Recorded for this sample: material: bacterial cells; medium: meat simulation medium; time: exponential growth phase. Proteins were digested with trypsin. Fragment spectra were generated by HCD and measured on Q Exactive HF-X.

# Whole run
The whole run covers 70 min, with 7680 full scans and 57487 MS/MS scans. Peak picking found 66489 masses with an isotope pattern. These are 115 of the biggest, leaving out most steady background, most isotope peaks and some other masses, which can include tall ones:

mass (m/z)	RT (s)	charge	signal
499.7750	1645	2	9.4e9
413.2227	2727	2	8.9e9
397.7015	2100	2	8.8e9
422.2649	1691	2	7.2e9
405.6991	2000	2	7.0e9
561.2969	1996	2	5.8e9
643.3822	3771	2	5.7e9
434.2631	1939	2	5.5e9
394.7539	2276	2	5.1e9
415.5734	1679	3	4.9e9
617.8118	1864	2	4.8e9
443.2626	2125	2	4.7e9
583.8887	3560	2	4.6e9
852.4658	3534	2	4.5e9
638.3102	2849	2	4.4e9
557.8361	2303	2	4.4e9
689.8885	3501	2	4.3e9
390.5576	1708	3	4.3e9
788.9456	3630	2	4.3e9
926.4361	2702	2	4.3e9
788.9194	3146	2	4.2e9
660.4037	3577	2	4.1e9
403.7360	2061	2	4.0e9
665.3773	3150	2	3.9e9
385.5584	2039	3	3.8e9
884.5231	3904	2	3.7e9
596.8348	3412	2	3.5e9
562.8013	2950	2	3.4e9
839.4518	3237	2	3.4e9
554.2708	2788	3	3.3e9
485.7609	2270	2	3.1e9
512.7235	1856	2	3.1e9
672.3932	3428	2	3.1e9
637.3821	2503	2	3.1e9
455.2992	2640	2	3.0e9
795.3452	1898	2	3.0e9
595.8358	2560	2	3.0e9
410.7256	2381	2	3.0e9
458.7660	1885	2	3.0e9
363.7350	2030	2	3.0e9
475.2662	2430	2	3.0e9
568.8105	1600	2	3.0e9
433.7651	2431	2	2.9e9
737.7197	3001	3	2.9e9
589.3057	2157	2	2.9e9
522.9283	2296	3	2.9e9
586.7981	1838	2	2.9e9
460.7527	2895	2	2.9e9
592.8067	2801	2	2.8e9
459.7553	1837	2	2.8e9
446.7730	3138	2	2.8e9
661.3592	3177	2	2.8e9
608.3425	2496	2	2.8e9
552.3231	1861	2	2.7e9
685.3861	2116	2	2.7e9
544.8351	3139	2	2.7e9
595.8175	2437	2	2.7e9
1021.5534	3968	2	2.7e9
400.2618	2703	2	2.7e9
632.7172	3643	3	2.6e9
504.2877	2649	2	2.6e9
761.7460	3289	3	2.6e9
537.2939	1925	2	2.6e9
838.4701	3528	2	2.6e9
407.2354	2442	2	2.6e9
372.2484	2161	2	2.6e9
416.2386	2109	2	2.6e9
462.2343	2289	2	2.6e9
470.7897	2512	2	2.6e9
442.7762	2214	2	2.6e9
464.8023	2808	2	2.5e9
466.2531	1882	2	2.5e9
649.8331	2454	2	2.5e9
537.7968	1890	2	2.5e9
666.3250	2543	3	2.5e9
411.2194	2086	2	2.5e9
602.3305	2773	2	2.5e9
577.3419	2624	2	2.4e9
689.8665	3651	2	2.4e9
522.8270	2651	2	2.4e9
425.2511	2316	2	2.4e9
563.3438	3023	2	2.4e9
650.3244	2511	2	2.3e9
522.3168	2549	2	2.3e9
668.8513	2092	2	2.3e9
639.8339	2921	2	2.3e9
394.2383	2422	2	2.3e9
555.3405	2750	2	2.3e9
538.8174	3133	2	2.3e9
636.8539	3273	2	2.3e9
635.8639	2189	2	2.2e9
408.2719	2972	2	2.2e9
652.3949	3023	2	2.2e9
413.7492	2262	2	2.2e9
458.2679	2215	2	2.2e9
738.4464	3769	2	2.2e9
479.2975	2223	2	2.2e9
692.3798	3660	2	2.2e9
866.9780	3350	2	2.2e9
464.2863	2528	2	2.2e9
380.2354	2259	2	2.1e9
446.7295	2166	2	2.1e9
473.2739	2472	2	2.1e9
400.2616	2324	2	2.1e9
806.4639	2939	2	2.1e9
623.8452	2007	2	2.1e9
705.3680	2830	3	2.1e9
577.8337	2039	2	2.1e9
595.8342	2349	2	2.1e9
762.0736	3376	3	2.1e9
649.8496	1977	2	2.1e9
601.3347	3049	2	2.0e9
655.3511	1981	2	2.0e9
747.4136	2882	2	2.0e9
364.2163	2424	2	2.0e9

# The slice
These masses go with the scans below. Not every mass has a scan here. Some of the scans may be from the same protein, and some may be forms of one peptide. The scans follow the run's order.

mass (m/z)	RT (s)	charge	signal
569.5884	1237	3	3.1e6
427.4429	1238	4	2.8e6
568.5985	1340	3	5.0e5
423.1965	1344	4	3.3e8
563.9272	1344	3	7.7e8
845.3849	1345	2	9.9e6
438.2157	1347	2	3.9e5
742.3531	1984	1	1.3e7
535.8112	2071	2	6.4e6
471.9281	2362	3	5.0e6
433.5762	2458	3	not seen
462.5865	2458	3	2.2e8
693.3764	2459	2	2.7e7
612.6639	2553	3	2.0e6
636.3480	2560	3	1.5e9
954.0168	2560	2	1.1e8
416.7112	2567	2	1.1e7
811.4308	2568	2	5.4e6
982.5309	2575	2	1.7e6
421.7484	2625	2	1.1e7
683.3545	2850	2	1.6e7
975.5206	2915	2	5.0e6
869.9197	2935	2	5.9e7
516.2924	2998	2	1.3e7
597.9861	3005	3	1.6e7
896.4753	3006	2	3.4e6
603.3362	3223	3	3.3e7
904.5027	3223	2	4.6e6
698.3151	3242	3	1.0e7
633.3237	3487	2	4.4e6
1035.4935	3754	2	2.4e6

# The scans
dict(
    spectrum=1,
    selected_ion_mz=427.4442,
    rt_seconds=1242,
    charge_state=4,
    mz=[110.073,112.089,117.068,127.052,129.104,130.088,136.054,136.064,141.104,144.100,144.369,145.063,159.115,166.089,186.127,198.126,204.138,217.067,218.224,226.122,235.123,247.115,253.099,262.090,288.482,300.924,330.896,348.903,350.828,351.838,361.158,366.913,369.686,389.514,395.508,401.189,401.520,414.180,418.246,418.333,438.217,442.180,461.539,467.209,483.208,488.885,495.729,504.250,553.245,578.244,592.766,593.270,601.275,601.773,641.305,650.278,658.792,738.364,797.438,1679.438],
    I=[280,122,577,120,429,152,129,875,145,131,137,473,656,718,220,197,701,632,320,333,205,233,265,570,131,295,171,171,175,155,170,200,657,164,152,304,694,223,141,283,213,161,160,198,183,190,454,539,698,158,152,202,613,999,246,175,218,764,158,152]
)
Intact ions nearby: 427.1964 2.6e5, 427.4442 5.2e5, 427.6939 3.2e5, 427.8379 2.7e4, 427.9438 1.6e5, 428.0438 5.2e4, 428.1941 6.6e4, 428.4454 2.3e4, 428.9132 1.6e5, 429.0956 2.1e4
Top hit: GSVM[Oxidation]NPN[Deamidated]DHPHGGGEGK
ID confidence: fairly high, 90%
Source protein: Large ribosomal subunit protein uL2 (rplB, A0A1D2JV97)
Marked peaks:
m/z 110.07: Imm-H
m/z 117.07: a2
m/z 127.05: b2-H2O
m/z 129.10: y1-H2O
m/z 130.09: y1-NH3
m/z 145.06: b2
m/z 186.13: y2-H2O
m/z 204.14: y2
m/z 226.12: b3-H2O
m/z 235.12: HP internal
m/z 247.12: VM[Oxidation] internal
m/z 253.10: DH internal
m/z 262.09: M[Oxidation]N internal
m/z 361.16: VM[Oxidation]N internal
m/z 369.69: y8++
m/z 401.52: y12+++
m/z 438.22: y9++
m/z 495.73: y10++
m/z 504.25: y6
m/z 553.25: y11++
m/z 592.77: y12-H2O++
m/z 593.27: y12-H2O++ isotope
m/z 601.77: y12++
m/z 641.31: y7
m/z 650.28: y13-NH3++
m/z 658.79: y13++
m/z 738.36: y8

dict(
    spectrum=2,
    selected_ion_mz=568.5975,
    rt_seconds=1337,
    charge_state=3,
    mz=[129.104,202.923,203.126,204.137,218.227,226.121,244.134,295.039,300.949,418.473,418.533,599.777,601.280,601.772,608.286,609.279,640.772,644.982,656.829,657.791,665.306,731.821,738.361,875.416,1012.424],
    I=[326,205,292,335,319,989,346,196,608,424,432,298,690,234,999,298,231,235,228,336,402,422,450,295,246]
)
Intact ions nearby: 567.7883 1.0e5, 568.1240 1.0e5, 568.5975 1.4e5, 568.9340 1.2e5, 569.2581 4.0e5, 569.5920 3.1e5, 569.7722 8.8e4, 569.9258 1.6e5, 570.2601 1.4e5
Top hit: none found

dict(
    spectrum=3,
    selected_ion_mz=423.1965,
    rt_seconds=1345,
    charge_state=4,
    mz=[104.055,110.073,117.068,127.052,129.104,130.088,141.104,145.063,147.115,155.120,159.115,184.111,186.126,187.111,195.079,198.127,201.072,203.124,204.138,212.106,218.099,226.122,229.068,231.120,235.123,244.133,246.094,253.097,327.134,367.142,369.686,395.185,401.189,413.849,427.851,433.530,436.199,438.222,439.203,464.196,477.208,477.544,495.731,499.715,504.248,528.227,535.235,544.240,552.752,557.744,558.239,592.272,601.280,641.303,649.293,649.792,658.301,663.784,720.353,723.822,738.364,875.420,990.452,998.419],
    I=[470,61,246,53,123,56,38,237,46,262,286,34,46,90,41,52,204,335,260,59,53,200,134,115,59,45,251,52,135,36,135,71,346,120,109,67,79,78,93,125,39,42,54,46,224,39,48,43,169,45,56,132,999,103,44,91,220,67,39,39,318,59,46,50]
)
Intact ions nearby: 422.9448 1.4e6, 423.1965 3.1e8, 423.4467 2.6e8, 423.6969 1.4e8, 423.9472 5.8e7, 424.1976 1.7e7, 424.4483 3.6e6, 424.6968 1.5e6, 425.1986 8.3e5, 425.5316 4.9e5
Against scan 1, the neutral mass is about 16.99 Da lighter. The peaks in common include that scan's b2, y2, y6, y7, y8, y8++ and y10++.
Top hit: GSVMNPNDHPHGGGEGK
ID confidence: high, 99%
Source protein: Large ribosomal subunit protein uL2 (rplB, A0A1D2JV97)
Marked peaks:
m/z 104.06: Imm-M
m/z 110.07: Imm-H
m/z 117.07: a2
m/z 127.05: b2-H2O
m/z 129.10: y1-H2O
m/z 130.09: y1-NH3
m/z 145.06: b2
m/z 147.12: y1
m/z 184.11: NP-CO internal
m/z 186.13: y2-H2O
m/z 187.11: y2-NH3
m/z 203.12: VM-CO internal
m/z 204.14: y2
m/z 212.11: NP internal
m/z 218.10: MN-CO internal
m/z 226.12: b3-H2O
m/z 231.12: VM internal
m/z 235.12: HP internal
m/z 244.13: b3
m/z 246.09: MN internal
m/z 253.10: DH internal
m/z 327.13: PND internal
m/z 367.14: NDH internal
m/z 369.69: y8++
m/z 401.19: y12+++
m/z 439.20: y13+++
m/z 464.20: PNDH internal
m/z 495.73: y10++
m/z 504.25: y6
m/z 535.24: PHGGGE internal
m/z 544.24: y11-NH3++
m/z 552.75: y11++
m/z 592.27: y12-H2O++
m/z 601.28: y12++
m/z 641.30: y7
m/z 649.29: y13-H2O++
m/z 649.79: y13-NH3++
m/z 658.30: y13++
m/z 720.35: y8-H2O
m/z 723.82: y14++
m/z 738.36: y8
m/z 875.42: y9
m/z 990.45: y10

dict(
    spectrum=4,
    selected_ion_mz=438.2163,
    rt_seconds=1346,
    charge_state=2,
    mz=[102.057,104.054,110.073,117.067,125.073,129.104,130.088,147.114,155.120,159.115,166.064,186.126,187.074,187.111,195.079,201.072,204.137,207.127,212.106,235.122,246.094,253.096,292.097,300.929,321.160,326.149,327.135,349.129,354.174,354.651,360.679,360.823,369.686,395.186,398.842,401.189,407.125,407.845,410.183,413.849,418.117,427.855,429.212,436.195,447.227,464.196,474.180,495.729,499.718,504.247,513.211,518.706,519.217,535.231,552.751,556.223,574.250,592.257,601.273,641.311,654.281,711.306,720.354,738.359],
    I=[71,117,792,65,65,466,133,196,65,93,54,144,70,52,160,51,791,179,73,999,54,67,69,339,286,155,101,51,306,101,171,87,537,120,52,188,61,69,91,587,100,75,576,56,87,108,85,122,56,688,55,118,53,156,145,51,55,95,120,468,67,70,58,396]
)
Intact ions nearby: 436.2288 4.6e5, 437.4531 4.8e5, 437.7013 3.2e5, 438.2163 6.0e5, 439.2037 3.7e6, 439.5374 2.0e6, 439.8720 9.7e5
Compared with scan 3, the neutral mass is about 814.34 Da lighter. The peaks in common include scan 3's y1, y2, y6, y7, y8 and y8++.
Top hit: HPHGGGEGK
ID confidence: high, 99%
Source protein: Large ribosomal subunit protein uL2 (rplB, A0A1D2JV97)
Marked peaks:
m/z 102.06: Imm-E
m/z 110.07: Imm-H
m/z 129.10: y1-H2O
m/z 130.09: y1-NH3
m/z 147.11: y1
m/z 186.13: y2-H2O
m/z 187.07: GE internal
m/z 187.11: y2-NH3
m/z 204.14: y2
m/z 207.13: a2
m/z 235.12: b2
m/z 321.16: y7++
m/z 354.17: b3-H2O
m/z 360.68: y8-H2O++
m/z 369.69: y8++
m/z 429.21: p-H2O++
m/z 447.23: y5
m/z 504.25: y6
m/z 535.23: PHGGGE internal
m/z 641.31: y7
m/z 654.28: b7-H2O
m/z 711.31: b8-H2O
m/z 720.35: y8-H2O
m/z 738.36: y8

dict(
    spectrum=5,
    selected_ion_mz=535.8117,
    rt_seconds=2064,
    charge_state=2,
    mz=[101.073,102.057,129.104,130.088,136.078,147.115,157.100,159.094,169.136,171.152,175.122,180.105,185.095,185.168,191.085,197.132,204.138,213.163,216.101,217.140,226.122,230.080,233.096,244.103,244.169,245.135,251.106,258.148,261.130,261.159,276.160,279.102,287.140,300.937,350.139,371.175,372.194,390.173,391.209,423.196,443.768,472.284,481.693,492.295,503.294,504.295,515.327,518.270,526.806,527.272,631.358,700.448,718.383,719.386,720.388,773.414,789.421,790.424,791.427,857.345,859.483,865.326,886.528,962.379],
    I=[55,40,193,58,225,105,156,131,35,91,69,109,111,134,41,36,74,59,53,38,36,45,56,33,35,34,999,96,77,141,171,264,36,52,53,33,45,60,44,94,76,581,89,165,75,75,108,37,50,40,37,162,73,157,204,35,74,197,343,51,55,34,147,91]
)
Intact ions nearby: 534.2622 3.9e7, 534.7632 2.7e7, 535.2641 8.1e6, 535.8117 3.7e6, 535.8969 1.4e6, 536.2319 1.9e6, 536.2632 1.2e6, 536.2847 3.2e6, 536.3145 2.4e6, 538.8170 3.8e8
Top hit: SPWGKPTLGK
ID confidence: high, 99%
Source protein: Large ribosomal subunit protein uL2 (rplB, A0A1D2JV97)
Marked peaks:
m/z 129.10: y1-H2O
m/z 130.09: y1-NH3
m/z 147.12: y1
m/z 157.10: a2
m/z 159.09: Imm-W
m/z 185.10: b2
m/z 204.14: y2
m/z 371.18: b3
m/z 443.77: y8++
m/z 492.30: y9++
m/z 515.33: y5
m/z 526.81: p-H2O++
m/z 700.45: y7
m/z 886.53: y8

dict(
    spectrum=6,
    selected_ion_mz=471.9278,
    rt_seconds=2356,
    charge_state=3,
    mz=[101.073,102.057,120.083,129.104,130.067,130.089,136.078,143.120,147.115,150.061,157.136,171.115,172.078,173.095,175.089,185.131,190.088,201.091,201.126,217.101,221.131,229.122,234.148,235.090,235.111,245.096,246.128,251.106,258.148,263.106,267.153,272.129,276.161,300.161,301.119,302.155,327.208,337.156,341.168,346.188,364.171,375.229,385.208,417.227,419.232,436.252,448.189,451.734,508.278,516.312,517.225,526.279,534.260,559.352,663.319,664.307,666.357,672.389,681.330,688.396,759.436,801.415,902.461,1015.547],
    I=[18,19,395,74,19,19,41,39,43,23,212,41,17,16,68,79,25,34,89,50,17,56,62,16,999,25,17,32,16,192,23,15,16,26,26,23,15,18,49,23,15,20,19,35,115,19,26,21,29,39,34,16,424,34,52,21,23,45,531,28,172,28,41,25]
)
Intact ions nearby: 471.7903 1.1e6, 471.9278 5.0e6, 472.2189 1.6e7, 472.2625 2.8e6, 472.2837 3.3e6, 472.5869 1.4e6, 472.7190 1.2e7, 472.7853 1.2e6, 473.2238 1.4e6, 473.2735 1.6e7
Top hit: VEAVLTFQNHQK
ID confidence: high, 99%
Source protein: DNA-binding response regulator (BTBSAS_60094, A0A1D2KG87)
Marked peaks:
m/z 101.07: Imm-Q
m/z 102.06: Imm-E
m/z 120.08: Imm-F
m/z 129.10: y1-H2O
m/z 130.09: y1-NH3
m/z 147.12: y1
m/z 201.13: a2
m/z 229.12: b2
m/z 258.15: y2-NH3
m/z 300.16: b3
m/z 451.73: y7++
m/z 508.28: y8++
m/z 526.28: y4
m/z 801.42: y6
m/z 902.46: y7
m/z 1015.55: y8

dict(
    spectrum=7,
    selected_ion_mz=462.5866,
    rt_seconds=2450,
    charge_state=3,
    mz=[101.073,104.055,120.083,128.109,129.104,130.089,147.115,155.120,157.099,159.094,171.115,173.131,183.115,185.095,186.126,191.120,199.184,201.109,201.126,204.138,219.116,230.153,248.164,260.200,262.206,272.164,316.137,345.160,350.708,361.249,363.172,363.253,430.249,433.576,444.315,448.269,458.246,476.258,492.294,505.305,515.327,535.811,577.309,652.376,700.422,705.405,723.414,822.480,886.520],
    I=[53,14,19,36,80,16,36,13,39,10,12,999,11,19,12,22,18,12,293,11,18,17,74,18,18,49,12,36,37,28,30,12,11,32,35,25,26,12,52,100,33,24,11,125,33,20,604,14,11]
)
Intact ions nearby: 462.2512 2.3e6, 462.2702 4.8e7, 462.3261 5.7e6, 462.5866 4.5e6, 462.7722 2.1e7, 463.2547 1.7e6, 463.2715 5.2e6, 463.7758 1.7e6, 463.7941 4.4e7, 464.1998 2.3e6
Relative to scan 5, this peptide measures about 315.13 Da heavier. Shared peaks include that scan's b2, y1, y2, y5, y8 and y9++.
Top hit: SPMSPWGKPTLGK
ID confidence: high, 99%
Source protein: Large ribosomal subunit protein uL2 (rplB, A0A1D2JV97)
Marked peaks:
m/z 104.06: Imm-M
m/z 129.10: y1-H2O
m/z 130.09: y1-NH3
m/z 147.12: y1
m/z 157.10: a2
m/z 159.09: Imm-W
m/z 185.10: b2
m/z 186.13: y2-H2O
m/z 201.13: y4-NH3++
m/z 204.14: y2
m/z 316.14: b3
m/z 433.58: y12+++
m/z 492.29: y9++
m/z 515.33: y5
m/z 535.81: y10++
m/z 886.52: y8
Apparently also in the isolation window: TVAFGSITK [z=2] - y2 248.16, b3 272.16, y3 361.25, b5 476.26, y5 505.31, y6 652.38, y7 723.41, y8 822.48

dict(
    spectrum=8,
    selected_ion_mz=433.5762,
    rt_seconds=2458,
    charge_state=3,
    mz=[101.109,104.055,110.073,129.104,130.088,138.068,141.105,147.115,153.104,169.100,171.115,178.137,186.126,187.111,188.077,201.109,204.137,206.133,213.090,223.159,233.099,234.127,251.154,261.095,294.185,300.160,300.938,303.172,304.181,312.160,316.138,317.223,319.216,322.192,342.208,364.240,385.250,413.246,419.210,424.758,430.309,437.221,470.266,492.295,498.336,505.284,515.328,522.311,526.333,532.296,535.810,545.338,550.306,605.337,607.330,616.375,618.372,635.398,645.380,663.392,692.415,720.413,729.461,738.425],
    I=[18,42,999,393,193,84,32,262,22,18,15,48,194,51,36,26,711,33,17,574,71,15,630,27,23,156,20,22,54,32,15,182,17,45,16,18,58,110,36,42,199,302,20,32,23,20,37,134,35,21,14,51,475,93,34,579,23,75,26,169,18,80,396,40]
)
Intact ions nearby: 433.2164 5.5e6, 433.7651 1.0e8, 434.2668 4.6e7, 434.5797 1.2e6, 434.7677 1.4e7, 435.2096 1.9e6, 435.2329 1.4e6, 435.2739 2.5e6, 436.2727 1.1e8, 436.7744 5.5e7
Against scan 7, this peptide measures about 87.03 Da lighter. Shared peaks include that scan's y1, y2, y5, y9++ and y10++.
Top hit: PMSPWGKPTLGK
ID confidence: high, 99%
Source protein: Large ribosomal subunit protein uL2 (rplB, A0A1D2JV97)
Marked peaks:
m/z 101.11: Imm-K
m/z 104.06: Imm-M
m/z 129.10: y1-H2O
m/z 130.09: y1-NH3
m/z 147.12: y1
m/z 186.13: y2-H2O
m/z 187.11: y2-NH3
m/z 201.11: a2
m/z 204.14: y2
m/z 316.14: b3
m/z 317.22: y3
m/z 492.30: y9++
m/z 515.33: y5
m/z 535.81: y10++

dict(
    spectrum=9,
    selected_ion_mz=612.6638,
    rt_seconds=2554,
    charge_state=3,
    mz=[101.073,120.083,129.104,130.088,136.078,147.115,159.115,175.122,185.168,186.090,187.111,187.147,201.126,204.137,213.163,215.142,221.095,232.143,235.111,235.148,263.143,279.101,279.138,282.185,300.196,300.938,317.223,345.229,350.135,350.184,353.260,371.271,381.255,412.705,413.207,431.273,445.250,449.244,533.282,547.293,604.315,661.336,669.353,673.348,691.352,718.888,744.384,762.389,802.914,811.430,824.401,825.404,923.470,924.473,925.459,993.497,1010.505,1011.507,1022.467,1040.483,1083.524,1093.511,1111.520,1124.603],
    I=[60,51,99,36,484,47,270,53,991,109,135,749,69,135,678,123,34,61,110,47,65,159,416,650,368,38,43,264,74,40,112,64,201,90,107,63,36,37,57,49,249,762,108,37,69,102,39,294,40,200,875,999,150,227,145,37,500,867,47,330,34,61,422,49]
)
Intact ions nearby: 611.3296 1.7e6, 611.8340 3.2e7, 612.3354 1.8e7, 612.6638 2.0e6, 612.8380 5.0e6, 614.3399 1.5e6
Top hit: TIGQVGNEQHELVNIGK
ID confidence: medium, 75%
Source protein: Large ribosomal subunit protein uL2 (rplB, A0A1D2JV97), if the peptide is right
Marked peaks:
m/z 101.07: Imm-Q
m/z 129.10: y1-H2O
m/z 130.09: y1-NH3
m/z 147.12: y1
m/z 159.12: y3++
m/z 187.11: y2-NH3
m/z 187.15: a2
m/z 204.14: y2
m/z 215.14: b2
m/z 300.20: y3-NH3
m/z 317.22: y3
m/z 669.35: y12++
m/z 718.89: y13++
m/z 802.91: y15-NH3++
m/z 811.43: y15++

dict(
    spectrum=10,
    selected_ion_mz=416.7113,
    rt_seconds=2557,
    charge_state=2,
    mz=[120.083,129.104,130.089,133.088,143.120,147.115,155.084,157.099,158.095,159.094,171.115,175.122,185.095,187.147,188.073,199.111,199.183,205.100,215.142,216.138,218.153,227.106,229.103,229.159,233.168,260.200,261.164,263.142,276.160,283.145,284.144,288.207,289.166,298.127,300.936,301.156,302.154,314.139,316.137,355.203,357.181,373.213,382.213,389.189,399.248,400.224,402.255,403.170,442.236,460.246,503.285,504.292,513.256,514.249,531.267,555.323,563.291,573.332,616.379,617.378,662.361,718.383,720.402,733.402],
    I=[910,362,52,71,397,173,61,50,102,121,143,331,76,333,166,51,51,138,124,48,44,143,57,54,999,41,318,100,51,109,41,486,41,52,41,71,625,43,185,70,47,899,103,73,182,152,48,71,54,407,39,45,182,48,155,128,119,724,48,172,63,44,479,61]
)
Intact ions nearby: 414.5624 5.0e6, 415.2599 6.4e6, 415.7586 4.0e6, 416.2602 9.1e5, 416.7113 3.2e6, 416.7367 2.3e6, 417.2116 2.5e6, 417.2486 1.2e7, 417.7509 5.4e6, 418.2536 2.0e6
Top hit: KSPMSPW
ID confidence: low, 50%
Source protein: Large ribosomal subunit protein uL2 (rplB, A0A1D2JV97), if the peptide is right
Marked peaks:
m/z 159.09: Imm-W
m/z 199.11: b2-NH3
m/z 205.10: y1
m/z 216.14: b2
m/z 284.14: y2-H2O
m/z 302.15: y2
m/z 389.19: y3
m/z 513.26: b5-H2O
m/z 531.27: b5

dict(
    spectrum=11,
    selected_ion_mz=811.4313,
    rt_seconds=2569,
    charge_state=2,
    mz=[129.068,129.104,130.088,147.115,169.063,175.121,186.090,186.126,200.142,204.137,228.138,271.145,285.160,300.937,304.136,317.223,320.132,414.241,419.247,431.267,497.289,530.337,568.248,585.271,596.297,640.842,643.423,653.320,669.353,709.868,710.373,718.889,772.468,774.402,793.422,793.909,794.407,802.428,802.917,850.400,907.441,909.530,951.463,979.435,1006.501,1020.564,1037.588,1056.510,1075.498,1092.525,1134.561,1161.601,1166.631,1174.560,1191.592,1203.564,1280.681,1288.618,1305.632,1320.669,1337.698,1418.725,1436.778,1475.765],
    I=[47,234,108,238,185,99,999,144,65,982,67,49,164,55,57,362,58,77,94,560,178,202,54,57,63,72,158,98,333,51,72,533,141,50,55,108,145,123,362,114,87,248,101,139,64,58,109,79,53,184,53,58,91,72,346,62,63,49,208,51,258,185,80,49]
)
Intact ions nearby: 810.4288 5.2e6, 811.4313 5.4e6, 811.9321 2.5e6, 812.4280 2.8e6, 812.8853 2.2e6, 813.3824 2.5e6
Top hit: GQVGNEQHELVNIGK
ID confidence: high, 99%
Source protein: Large ribosomal subunit protein uL2 (rplB, A0A1D2JV97)
Marked peaks:
m/z 129.10: y1-H2O
m/z 130.09: y1-NH3
m/z 147.12: y1
m/z 169.06: b2-NH3
m/z 186.09: b2
m/z 186.13: y2-H2O
m/z 200.14: QV-CO internal
m/z 204.14: y2
m/z 228.14: QV internal
m/z 271.15: VGN internal
m/z 285.16: b3
m/z 317.22: y3
m/z 414.24: y4-NH3
m/z 431.27: y4
m/z 530.34: y5
m/z 568.25: b6-NH3
m/z 585.27: b6
m/z 596.30: b11++
m/z 640.84: y11++
m/z 643.42: y6
m/z 653.32: b12++
m/z 669.35: y12++
m/z 709.87: b13++
m/z 710.37: y13-NH3++
m/z 718.89: y13++
m/z 772.47: y7
m/z 774.40: y14-NH3++
m/z 802.43: p-H2O++
m/z 802.92: p-NH3++
m/z 850.40: b8
m/z 909.53: y8
m/z 979.44: b9
m/z 1020.56: y9-NH3
m/z 1037.59: y9
m/z 1075.50: b10-NH3
m/z 1092.53: b10
m/z 1166.63: y10
m/z 1174.56: b11-NH3
m/z 1191.59: b11
m/z 1280.68: y11
m/z 1288.62: b12-NH3
m/z 1305.63: b12
m/z 1320.67: y12-NH3
m/z 1337.70: y12
m/z 1418.73: b13
m/z 1436.78: y13

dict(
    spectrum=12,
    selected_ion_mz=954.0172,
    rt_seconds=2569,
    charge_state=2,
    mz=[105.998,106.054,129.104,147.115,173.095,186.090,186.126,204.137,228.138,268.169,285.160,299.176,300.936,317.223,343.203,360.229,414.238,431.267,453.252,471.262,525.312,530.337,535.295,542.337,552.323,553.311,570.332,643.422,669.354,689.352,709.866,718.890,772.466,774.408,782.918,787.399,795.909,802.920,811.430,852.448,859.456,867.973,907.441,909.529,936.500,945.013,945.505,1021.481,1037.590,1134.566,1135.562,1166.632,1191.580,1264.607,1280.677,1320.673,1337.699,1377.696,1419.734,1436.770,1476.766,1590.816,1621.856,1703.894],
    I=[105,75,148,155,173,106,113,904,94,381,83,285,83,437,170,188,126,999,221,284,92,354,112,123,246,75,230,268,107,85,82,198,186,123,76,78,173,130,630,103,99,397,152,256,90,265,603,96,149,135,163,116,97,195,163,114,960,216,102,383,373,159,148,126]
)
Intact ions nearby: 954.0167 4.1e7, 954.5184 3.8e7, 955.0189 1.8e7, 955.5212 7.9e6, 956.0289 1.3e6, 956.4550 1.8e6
Compared with scan 11, this peptide measures about 285.17 Da heavier. Recurring here: that scan's y8, y9, y10, y11, y12, y12++, y13 and y13++. Shifted by that mass: scan 11's b2 to 471.26 (b5 here), b3 to 570.33 (b6 here), b8 to 1135.56 (b11 here), b9 to 1264.61 (b12 here), b10 to 1377.70 (b13 here).
Top hit: ATIGQVGNEQHELVNIGK
ID confidence: high, 99%
Source protein: Large ribosomal subunit protein uL2 (rplB, A0A1D2JV97)
Marked peaks:
m/z 129.10: y1-H2O
m/z 147.12: y1
m/z 173.10: b2
m/z 186.09: GQ internal
m/z 186.13: y2-H2O
m/z 204.14: y2
m/z 228.14: QV internal
m/z 268.17: b3-H2O
m/z 285.16: GQV internal
m/z 299.18: IGQ internal
m/z 317.22: y3
m/z 343.20: b4
m/z 414.24: y4-NH3
m/z 431.27: y4
m/z 453.25: b5-H2O
m/z 471.26: b5
m/z 530.34: y5
m/z 542.34: a6
m/z 552.32: b6-H2O
m/z 553.31: b6-NH3
m/z 570.33: b6
m/z 643.42: y6
m/z 669.35: y12++
m/z 689.35: b13++
m/z 718.89: y13++
m/z 772.47: y7
m/z 774.41: y14-NH3++
m/z 782.92: y14++
m/z 787.40: b15-NH3++
m/z 795.91: b15++
m/z 802.92: y15-NH3++
m/z 811.43: y15++
m/z 852.45: b16++
m/z 859.46: y16-NH3++
m/z 867.97: y16++
m/z 909.53: y8
m/z 945.01: p-H2O++
m/z 945.51: p-NH3++
m/z 1037.59: y9
m/z 1135.56: b11
m/z 1166.63: y10
m/z 1264.61: b12
m/z 1280.68: y11
m/z 1320.67: y12-NH3
m/z 1337.70: y12
m/z 1377.70: b13
m/z 1419.73: y13-NH3
m/z 1436.77: y13
m/z 1476.77: b14
m/z 1590.82: b15
m/z 1621.86: y15
m/z 1703.89: b16

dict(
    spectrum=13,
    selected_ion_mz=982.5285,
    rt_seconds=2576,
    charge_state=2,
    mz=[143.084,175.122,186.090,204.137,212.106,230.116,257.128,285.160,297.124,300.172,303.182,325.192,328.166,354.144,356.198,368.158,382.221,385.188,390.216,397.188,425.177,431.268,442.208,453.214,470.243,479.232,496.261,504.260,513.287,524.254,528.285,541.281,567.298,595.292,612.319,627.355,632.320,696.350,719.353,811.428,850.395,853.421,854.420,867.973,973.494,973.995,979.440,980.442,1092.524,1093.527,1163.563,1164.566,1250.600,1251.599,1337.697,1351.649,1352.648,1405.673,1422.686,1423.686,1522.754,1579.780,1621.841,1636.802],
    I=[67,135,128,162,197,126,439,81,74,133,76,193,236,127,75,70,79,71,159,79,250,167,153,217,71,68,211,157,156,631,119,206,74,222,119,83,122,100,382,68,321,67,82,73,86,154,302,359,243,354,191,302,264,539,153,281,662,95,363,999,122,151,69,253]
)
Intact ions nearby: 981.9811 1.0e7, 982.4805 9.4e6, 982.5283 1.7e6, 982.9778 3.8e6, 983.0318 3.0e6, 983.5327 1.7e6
Top hit: [Carbamidomethyl]-ATIGQVGNEQHELVNIGK
ID confidence: very low, 25%
Source protein: Large ribosomal subunit protein uL2 (rplB, A0A1D2JV97), if the peptide is right
Marked peaks:
m/z 204.14: y2
m/z 212.11: b2-H2O
m/z 230.12: b2
m/z 325.19: b3-H2O
m/z 431.27: y4
m/z 528.29: b5
m/z 627.36: b6
m/z 811.43: y15++
m/z 867.97: y16++
m/z 1337.70: y12
m/z 1621.84: y15

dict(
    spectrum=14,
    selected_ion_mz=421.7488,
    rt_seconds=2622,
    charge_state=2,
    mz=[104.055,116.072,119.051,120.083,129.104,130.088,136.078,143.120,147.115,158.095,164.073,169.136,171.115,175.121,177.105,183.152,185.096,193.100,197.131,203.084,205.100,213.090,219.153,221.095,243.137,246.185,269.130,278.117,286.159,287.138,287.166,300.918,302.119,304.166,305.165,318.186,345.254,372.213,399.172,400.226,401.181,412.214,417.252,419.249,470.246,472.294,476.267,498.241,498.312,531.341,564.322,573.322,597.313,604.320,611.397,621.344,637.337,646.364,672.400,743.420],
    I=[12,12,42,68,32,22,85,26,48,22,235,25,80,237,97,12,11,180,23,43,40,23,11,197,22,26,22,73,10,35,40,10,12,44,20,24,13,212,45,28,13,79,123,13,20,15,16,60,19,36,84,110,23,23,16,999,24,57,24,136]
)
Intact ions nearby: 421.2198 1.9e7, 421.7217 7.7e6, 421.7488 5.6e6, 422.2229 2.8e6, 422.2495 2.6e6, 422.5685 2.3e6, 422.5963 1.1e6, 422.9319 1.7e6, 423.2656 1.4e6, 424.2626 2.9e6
Top hit: VPDWVVK
ID confidence: high, 98%
Source protein: CDP-glycerol glycerophosphotransferase family protein (CNY62_04720, A0A1D2KKA5)
Marked peaks:
m/z 129.10: y1-H2O
m/z 130.09: y1-NH3
m/z 147.12: y1
m/z 169.14: a2
m/z 197.13: b2
m/z 246.19: y2
m/z 345.25: y3
m/z 372.21: y6++
m/z 470.25: a4
m/z 498.24: b4
m/z 531.34: y4
m/z 597.31: b5
m/z 646.36: y5
m/z 743.42: y6

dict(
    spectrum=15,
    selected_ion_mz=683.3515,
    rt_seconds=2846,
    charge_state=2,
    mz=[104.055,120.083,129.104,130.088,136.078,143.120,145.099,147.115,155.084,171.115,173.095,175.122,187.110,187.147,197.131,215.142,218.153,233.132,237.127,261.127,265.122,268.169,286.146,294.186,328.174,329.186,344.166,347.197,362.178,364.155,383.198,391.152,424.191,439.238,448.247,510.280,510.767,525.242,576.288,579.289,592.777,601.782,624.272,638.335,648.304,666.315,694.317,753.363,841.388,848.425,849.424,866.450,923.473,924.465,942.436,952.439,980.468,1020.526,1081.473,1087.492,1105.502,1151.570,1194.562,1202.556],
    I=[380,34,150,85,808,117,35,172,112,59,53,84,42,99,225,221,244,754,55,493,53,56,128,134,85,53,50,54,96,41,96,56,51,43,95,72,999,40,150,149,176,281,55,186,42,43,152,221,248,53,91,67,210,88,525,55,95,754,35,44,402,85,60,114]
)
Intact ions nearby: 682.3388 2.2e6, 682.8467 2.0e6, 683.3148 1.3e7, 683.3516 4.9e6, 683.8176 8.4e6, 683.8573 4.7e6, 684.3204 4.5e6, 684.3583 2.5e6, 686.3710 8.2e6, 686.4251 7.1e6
Top hit: LTMPGIDQATYR
ID confidence: fairly high, 90%
Source protein: CDP-glycerol glycerophosphotransferase family protein (CNY62_04720, A0A1D2KKA5)
Marked peaks:
m/z 104.06: Imm-M
m/z 136.08: Imm-Y
m/z 143.12: GI-CO internal
m/z 145.10: AT-CO internal
m/z 155.08: PG internal
m/z 171.12: GI internal
m/z 173.10: AT internal
m/z 175.12: y1
m/z 187.15: a2
m/z 197.13: b2-H2O
m/z 215.14: b2
m/z 237.13: TY-CO internal
m/z 265.12: TY internal
m/z 268.17: PGI internal
m/z 286.15: GID internal
m/z 328.17: b3-H2O
m/z 383.20: PGID internal
m/z 439.24: y3
m/z 510.28: y4
m/z 510.77: y9++
m/z 576.29: y10++
m/z 638.34: y5
m/z 753.36: y6
m/z 849.42: y7-NH3
m/z 866.45: y7
m/z 923.47: y8
m/z 1020.53: y9
m/z 1151.57: y10
Apparently also in the isolation window: YPYTFDMTEAK [z=2] - y1 147.12, y2 218.15, b2 261.13, y3 347.20, b3 424.19, y4 448.25, b4 525.24, y5 579.29, y6 694.32, y7 841.39, y8 942.44, y9 1105.50, y10 1202.56

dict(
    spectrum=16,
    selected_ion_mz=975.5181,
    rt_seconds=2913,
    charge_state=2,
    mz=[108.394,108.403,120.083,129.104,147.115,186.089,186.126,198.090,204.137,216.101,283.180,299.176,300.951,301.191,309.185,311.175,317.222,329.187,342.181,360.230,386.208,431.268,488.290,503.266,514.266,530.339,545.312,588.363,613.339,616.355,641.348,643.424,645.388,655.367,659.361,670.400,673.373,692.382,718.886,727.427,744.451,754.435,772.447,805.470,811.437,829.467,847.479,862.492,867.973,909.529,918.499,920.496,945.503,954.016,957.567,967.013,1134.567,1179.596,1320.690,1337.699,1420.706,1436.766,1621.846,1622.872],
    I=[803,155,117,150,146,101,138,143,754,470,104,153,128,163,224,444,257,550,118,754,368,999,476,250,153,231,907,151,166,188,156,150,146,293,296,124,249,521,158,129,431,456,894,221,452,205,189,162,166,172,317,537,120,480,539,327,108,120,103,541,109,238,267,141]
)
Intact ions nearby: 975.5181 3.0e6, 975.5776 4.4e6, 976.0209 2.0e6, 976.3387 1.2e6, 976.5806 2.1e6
Against scan 12, the neutral mass is about 43.00 Da heavier. The peaks in common include scan 12's y6, y8, y12, y13, y13++, y15, y15++ and y16++. Moved by the same mass: that scan's b2 to 216.10, b4 to 386.21, b5 to 514.27, b6 to 613.34, b13 to 1420.71.
Top hit: [Carbamyl]-ATIGQVGNEQHELVNIGK
ID confidence: fairly high, 90%
Source protein: Large ribosomal subunit protein uL2 (rplB, A0A1D2JV97)
Marked peaks:
m/z 129.10: y1-H2O
m/z 147.12: y1
m/z 186.09: GQ internal
m/z 186.13: y2-H2O
m/z 198.09: b2-H2O
m/z 204.14: y2
m/z 216.10: b2
m/z 299.18: IGQ internal
m/z 301.19: a3
m/z 311.18: b3-H2O
m/z 317.22: y3
m/z 329.19: b3
m/z 342.18: GQVG internal
m/z 386.21: b4
m/z 431.27: y4
m/z 514.27: b5
m/z 530.34: y5
m/z 613.34: b6
m/z 643.42: y6
m/z 718.89: y13++
m/z 811.44: y15++
m/z 867.97: y16++
m/z 909.53: y8
m/z 918.50: y17++
m/z 967.01: p-NH3++
m/z 1337.70: y12
m/z 1420.71: b13
m/z 1436.77: y13
m/z 1621.85: y15

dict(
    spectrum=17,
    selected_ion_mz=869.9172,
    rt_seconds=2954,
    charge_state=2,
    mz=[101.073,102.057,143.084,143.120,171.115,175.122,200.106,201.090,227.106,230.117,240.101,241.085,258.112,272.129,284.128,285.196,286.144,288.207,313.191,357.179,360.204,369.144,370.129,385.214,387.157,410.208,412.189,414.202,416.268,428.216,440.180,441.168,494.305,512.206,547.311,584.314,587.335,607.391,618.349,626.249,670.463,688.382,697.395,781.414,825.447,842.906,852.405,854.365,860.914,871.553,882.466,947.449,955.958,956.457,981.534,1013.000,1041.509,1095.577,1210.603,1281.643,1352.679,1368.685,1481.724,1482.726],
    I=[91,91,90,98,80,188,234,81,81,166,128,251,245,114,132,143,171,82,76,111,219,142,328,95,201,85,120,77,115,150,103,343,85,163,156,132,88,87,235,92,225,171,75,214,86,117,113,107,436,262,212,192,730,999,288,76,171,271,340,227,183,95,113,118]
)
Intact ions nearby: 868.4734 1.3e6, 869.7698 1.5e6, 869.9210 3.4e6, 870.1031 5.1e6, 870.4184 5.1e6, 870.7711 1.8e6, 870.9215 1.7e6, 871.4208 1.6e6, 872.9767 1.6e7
Top hit: QEEAADNISYAMQLR
ID confidence: high, 99%
Source protein: DNA-binding response regulator (BTBSAS_60094, A0A1D2KG87)
Marked peaks:
m/z 101.07: a1
m/z 102.06: Imm-E
m/z 143.08: AA internal
m/z 175.12: y1
m/z 201.09: EA internal
m/z 230.12: a2
m/z 240.10: b2-H2O
m/z 241.09: b2-NH3
m/z 258.11: b2
m/z 272.13: EAA internal
m/z 288.21: y2
m/z 369.14: b3-H2O
m/z 370.13: b3-NH3
m/z 387.16: b3
m/z 414.20: ADNI internal
m/z 416.27: y3
m/z 440.18: b4-H2O
m/z 441.17: b4-NH3
m/z 512.21: b5-NH3
m/z 547.31: y4
m/z 618.35: y5
m/z 626.25: b6-H2O
m/z 781.41: y6
m/z 854.37: b8-NH3
m/z 860.91: p-H2O++
m/z 981.53: y8
m/z 1095.58: y9
m/z 1210.60: y10
m/z 1281.64: y11
m/z 1352.68: y12
m/z 1481.72: y13
m/z 1482.73: y13 isotope

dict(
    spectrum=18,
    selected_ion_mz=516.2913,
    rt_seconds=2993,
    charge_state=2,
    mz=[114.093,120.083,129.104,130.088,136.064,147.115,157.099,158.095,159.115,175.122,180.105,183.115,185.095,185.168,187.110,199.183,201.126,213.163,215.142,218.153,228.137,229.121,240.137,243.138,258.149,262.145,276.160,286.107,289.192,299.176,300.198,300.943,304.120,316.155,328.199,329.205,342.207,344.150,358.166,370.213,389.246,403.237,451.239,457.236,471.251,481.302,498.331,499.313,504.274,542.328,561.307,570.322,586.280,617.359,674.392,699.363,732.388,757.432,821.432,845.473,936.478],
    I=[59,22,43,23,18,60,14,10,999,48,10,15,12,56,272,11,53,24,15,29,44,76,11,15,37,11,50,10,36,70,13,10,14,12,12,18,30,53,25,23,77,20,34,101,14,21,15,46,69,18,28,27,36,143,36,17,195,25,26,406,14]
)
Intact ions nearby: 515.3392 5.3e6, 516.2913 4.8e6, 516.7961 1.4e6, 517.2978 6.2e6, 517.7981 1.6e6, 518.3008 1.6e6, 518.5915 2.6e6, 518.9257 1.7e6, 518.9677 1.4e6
Top hit: SVLDIDLEK
ID confidence: high, 99%
Source protein: CDP-glycerol glycerophosphotransferase family protein (CNY62_04720, A0A1D2KKA5)
Marked peaks:
m/z 129.10: y1-H2O
m/z 130.09: y1-NH3
m/z 147.12: y1
m/z 159.12: a2
m/z 185.17: VL-CO internal
m/z 187.11: b2
m/z 201.13: LD-CO internal
m/z 213.16: VL internal
m/z 215.14: LE-CO internal
m/z 229.12: LD internal
m/z 243.14: LE internal
m/z 258.15: y2-H2O
m/z 276.16: y2
m/z 300.20: b3
m/z 342.21: LDI internal
m/z 344.15: DID internal
m/z 358.17: DLE internal
m/z 389.25: y3
m/z 457.24: LDID internal
m/z 471.25: IDLE internal
m/z 504.27: y4
m/z 617.36: y5
m/z 732.39: y6
m/z 845.47: y7

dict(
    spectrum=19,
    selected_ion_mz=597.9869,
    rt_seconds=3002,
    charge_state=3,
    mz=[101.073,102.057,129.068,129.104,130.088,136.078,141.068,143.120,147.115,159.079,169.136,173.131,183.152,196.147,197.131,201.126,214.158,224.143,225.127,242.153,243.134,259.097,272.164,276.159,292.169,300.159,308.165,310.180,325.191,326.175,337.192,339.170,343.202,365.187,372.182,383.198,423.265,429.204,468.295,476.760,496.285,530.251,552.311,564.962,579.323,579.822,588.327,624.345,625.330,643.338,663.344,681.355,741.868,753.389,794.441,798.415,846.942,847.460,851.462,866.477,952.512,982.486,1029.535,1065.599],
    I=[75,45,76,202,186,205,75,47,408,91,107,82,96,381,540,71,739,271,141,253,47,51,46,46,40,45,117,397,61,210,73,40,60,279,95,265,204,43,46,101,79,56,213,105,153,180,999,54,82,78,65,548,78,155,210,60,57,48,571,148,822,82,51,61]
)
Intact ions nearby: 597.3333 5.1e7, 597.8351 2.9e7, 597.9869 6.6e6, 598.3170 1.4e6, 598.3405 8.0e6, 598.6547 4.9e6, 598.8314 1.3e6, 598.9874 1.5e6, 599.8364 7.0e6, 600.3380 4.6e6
Top hit: VPIYSHLSYDVLEEK
ID confidence: fairly high, 90%
Source protein: Pantothenate kinase (coaA, A0A1D2KVT5)
Marked peaks:
m/z 102.06: Imm-E
m/z 129.10: y1-H2O
m/z 130.09: y1-NH3
m/z 136.08: Imm-Y
m/z 147.12: y1
m/z 169.14: a2
m/z 197.13: b2
m/z 276.16: y2
m/z 564.96: y14+++
m/z 741.87: y12++
m/z 798.42: y13++
m/z 846.94: y14++
m/z 982.49: y8
Apparently also in the isolation window: QLTGLEELYK [z=2] - b2 242.15, y2 310.18, b3 343.20, y3 423.27, y4 552.31, y5 681.36, y6 794.44, y7 851.46, y8 952.51, y9 1065.60

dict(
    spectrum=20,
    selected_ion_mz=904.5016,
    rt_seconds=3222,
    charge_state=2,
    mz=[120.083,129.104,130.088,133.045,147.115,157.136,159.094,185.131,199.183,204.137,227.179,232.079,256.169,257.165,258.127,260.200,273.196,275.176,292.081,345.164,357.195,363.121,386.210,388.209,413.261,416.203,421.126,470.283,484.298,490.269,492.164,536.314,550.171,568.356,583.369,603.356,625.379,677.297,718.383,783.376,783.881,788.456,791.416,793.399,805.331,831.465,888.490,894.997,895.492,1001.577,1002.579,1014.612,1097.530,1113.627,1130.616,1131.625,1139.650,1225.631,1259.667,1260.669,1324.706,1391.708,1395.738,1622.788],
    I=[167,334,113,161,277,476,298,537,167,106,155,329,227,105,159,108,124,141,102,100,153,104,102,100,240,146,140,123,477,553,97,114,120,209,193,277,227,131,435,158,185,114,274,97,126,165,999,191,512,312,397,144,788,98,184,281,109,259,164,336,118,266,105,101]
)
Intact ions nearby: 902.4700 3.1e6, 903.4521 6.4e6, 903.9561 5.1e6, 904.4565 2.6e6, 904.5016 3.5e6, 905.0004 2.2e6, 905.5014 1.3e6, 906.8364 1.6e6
Top hit: LIWAVKPGYEDEFIK
ID confidence: high, 99%
Source protein: CDP-glycerol glycerophosphotransferase family protein (CNY62_04720, A0A1D2KKA5)
Marked peaks:
m/z 120.08: Imm-F
m/z 129.10: y1-H2O
m/z 130.09: y1-NH3
m/z 147.12: y1
m/z 159.09: Imm-W
m/z 199.18: a2
m/z 227.18: b2
m/z 260.20: y2
m/z 357.20: WAV internal
m/z 413.26: b3
m/z 470.28: IWAV internal
m/z 484.30: b4
m/z 536.31: y4
m/z 583.37: b5
m/z 791.42: y13++
m/z 895.49: p-H2O++
m/z 1097.53: y9
m/z 1139.65: b10-H2O
m/z 1225.63: y10
m/z 1324.71: y11
m/z 1395.74: y12
Apparently also in the isolation window: AIAC[Carbamidomethyl]MEEIGIDISQQK [z=2] - b2 185.13, b3 256.17, y2 275.18, b4 416.20, y4 490.27, y5 603.36, y6 718.38, b7 805.33, y7 831.47, y8 888.49, y9 1001.58, y10 1130.62, y11 1259.67

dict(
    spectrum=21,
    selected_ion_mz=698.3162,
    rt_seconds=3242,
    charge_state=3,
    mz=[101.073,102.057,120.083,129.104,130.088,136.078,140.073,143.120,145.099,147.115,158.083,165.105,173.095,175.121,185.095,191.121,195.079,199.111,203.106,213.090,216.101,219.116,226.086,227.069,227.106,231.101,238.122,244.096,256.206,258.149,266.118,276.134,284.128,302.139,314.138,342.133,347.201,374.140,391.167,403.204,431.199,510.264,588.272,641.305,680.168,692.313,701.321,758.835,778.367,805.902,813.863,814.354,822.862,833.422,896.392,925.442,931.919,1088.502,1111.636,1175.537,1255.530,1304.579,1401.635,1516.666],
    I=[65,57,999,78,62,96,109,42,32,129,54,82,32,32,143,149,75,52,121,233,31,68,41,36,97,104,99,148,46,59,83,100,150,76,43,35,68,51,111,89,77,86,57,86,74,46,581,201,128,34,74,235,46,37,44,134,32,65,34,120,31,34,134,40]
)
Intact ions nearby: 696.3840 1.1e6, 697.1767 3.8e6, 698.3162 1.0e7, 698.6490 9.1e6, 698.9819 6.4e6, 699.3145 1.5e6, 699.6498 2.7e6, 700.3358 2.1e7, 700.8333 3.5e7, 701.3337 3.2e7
Top hit: ETAFQDPESYFHMYAEK
ID confidence: high, 99%
Source protein: Pantothenate kinase (coaA, A0A1D2KVT5)
Marked peaks:
m/z 101.07: Imm-Q
m/z 102.06: a1
m/z 120.08: Imm-F
m/z 129.10: y1-H2O
m/z 130.09: y1-NH3
m/z 136.08: Imm-Y
m/z 145.10: TA-CO internal
m/z 147.12: y1
m/z 173.10: TA internal
m/z 191.12: AF-CO internal
m/z 199.11: PE-CO internal
m/z 203.11: a2
m/z 213.09: b2-H2O
m/z 216.10: QD-CO internal
m/z 219.12: AF internal
m/z 227.11: PE internal
m/z 231.10: b2
m/z 244.10: QD internal
m/z 258.15: y2-H2O
m/z 284.13: b3-H2O
m/z 302.14: b3
m/z 314.14: PES internal
m/z 342.13: DPE internal
m/z 347.20: y3
m/z 391.17: FQD internal
m/z 431.20: b4-H2O
m/z 510.26: y4
m/z 588.27: y9++
m/z 641.31: y5
m/z 692.31: p-H2O+++
m/z 701.32: y11++
m/z 758.84: y12++
m/z 778.37: y6
m/z 813.86: y13-H2O++
m/z 814.35: y13-NH3++
m/z 822.86: y13++
m/z 925.44: y7
m/z 931.92: y15++
m/z 1088.50: y8
m/z 1175.54: y9
m/z 1304.58: y10
m/z 1401.64: y11
m/z 1516.67: y12

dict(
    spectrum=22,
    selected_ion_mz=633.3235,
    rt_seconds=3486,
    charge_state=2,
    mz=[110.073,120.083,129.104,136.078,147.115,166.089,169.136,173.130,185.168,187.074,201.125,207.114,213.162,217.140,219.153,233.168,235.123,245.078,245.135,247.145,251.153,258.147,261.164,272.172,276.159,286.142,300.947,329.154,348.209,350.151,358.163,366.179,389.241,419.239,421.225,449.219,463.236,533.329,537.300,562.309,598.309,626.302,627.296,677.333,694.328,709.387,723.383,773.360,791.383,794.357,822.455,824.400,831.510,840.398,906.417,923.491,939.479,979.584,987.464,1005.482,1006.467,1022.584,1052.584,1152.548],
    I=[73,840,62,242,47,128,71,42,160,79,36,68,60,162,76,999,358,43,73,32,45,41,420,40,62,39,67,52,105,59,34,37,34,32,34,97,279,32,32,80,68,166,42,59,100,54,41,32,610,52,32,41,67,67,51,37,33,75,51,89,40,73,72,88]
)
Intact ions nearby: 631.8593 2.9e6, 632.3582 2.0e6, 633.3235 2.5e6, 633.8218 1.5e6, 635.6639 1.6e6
Top hit: IFVDPHIDYF
ID confidence: high, 99%
Source protein: DNA-binding response regulator (BTBSAS_60094, A0A1D2KG87)
Marked peaks:
m/z 110.07: Imm-H
m/z 120.08: Imm-F
m/z 136.08: Imm-Y
m/z 166.09: y1
m/z 233.17: a2
m/z 235.12: PH internal
m/z 251.15: HI internal
m/z 261.16: b2
m/z 329.15: y2
m/z 348.21: PHI internal
m/z 350.15: DPH internal
m/z 366.18: HID internal
m/z 449.22: VDPH internal
m/z 463.24: DPHI internal
m/z 626.30: PHIDY internal
m/z 694.33: y5
m/z 791.38: y6
m/z 822.46: b7
m/z 906.42: y7
m/z 987.46: y8-H2O
m/z 1005.48: y8
m/z 1152.55: y9

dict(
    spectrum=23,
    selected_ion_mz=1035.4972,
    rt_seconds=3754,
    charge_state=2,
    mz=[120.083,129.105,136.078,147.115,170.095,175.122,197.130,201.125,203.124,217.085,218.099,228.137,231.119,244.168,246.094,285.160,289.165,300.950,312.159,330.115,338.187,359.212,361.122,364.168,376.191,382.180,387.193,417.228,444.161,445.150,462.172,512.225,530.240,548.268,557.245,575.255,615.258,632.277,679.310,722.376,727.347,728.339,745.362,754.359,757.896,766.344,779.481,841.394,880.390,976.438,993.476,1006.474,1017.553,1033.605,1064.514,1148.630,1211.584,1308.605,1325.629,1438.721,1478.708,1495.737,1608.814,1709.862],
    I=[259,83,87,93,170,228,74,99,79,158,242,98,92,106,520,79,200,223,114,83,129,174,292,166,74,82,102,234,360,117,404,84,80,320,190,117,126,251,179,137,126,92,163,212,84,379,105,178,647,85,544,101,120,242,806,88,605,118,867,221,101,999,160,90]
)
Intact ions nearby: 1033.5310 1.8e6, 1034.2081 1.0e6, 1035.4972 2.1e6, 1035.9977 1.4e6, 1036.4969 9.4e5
Top hit: NMDTLGLNFALNSMMQNR
ID confidence: high, 99%
Source protein: DNA-binding response regulator (BTBSAS_60094, A0A1D2KG87)
Marked peaks:
m/z 120.08: Imm-F
m/z 175.12: y1
m/z 217.09: DT internal
m/z 218.10: a2
m/z 228.14: LN internal
m/z 246.09: b2
m/z 285.16: GLN internal
m/z 289.17: y2
m/z 361.12: b3
m/z 387.19: DTLG internal
m/z 417.23: y3
m/z 444.16: b4-H2O
m/z 445.15: b4-NH3
m/z 462.17: b4
m/z 548.27: y4
m/z 557.25: b5-H2O
m/z 575.26: b5
m/z 615.26: b6-NH3
m/z 632.28: b6
m/z 679.31: y5
m/z 727.35: b7-H2O
m/z 728.34: b7-NH3
m/z 745.36: b7
m/z 766.34: y6
m/z 841.39: b8-H2O
m/z 880.39: y7
m/z 976.44: y8-NH3
m/z 993.48: y8
m/z 1006.47: b9
m/z 1064.51: y9
m/z 1211.58: y10
m/z 1308.61: y11-NH3
m/z 1325.63: y11
m/z 1438.72: y12
m/z 1478.71: y13-NH3
m/z 1495.74: y13
m/z 1608.81: y14
m/z 1709.86: y15

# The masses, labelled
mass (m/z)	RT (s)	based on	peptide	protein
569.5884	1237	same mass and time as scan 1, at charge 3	GSVM[Oxidation]NPN[Deamidated]DHPHGGGEGK	rplB
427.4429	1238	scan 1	GSVM[Oxidation]NPN[Deamidated]DHPHGGGEGK	rplB
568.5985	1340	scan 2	unknown	-
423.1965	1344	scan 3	GSVMNPNDHPHGGGEGK	rplB
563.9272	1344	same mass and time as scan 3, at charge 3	GSVMNPNDHPHGGGEGK	rplB
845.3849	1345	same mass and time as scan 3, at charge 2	GSVMNPNDHPHGGGEGK	rplB
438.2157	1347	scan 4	HPHGGGEGK	rplB
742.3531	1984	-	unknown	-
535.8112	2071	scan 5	SPWGKPTLGK	rplB
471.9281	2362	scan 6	VEAVLTFQNHQK	DNA-binding response regulator (A0A1D2KG87)
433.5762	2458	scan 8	PMSPWGKPTLGK	rplB
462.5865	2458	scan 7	SPMSPWGKPTLGK	rplB
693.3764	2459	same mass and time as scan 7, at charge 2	SPMSPWGKPTLGK	rplB
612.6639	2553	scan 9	TIGQVGNEQHELVNIGK (uncertain)	rplB, if the peptide is right
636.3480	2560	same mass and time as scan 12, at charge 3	ATIGQVGNEQHELVNIGK	rplB
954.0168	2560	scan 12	ATIGQVGNEQHELVNIGK	rplB
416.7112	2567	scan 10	KSPMSPW (uncertain)	rplB, if the peptide is right
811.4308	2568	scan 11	GQVGNEQHELVNIGK	rplB
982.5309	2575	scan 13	[Carbamidomethyl]-ATIGQVGNEQHELVNIGK (only a guess)	rplB, if the peptide is right
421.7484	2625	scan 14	VPDWVVK	CDP-glycerol glycerophosphotransferase family protein (A0A1D2KKA5)
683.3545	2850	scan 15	LTMPGIDQATYR	CDP-glycerol glycerophosphotransferase family protein (A0A1D2KKA5)
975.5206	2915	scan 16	[Carbamyl]-ATIGQVGNEQHELVNIGK	rplB
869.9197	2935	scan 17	QEEAADNISYAMQLR	DNA-binding response regulator (A0A1D2KG87)
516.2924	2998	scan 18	SVLDIDLEK	CDP-glycerol glycerophosphotransferase family protein (A0A1D2KKA5)
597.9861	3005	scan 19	VPIYSHLSYDVLEEK	coaA
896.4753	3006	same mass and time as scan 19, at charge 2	VPIYSHLSYDVLEEK	coaA
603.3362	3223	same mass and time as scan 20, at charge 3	LIWAVKPGYEDEFIK	CDP-glycerol glycerophosphotransferase family protein (A0A1D2KKA5)
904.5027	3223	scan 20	LIWAVKPGYEDEFIK	CDP-glycerol glycerophosphotransferase family protein (A0A1D2KKA5)
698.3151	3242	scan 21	ETAFQDPESYFHMYAEK	coaA
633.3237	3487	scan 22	IFVDPHIDYF	DNA-binding response regulator (A0A1D2KG87)
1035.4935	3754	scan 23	NMDTLGLNFALNSMMQNR	DNA-binding response regulator (A0A1D2KG87)

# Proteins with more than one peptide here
- Scans 1, 3, 4, 5, 7, 8, 11, 12 and 16: 7 peptides of Large ribosomal subunit protein uL2 (rplB, A0A1D2JV97). These scans cover residues 191-208, 223-239 and 246-258 of its 277 residues. Scans 9, 10 and 13 may belong here too.
- Scans 6, 17, 22 and 23: 4 peptides of DNA-binding response regulator (BTBSAS_60094, A0A1D2KG87). These scans cover residues 99-126, 131-145 and 194-205 of its 207 residues.
- Scans 14, 15, 18 and 20: 4 peptides of CDP-glycerol glycerophosphotransferase family protein (CNY62_04720, A0A1D2KKA5). These scans cover residues 54-68, 97-103, 128-139 and 228-236 of its 384 residues.
- Scans 19 and 21: 2 peptides of Pantothenate kinase (coaA, A0A1D2KVT5). These scans cover residues 166-180 and 238-254 of its 305 residues.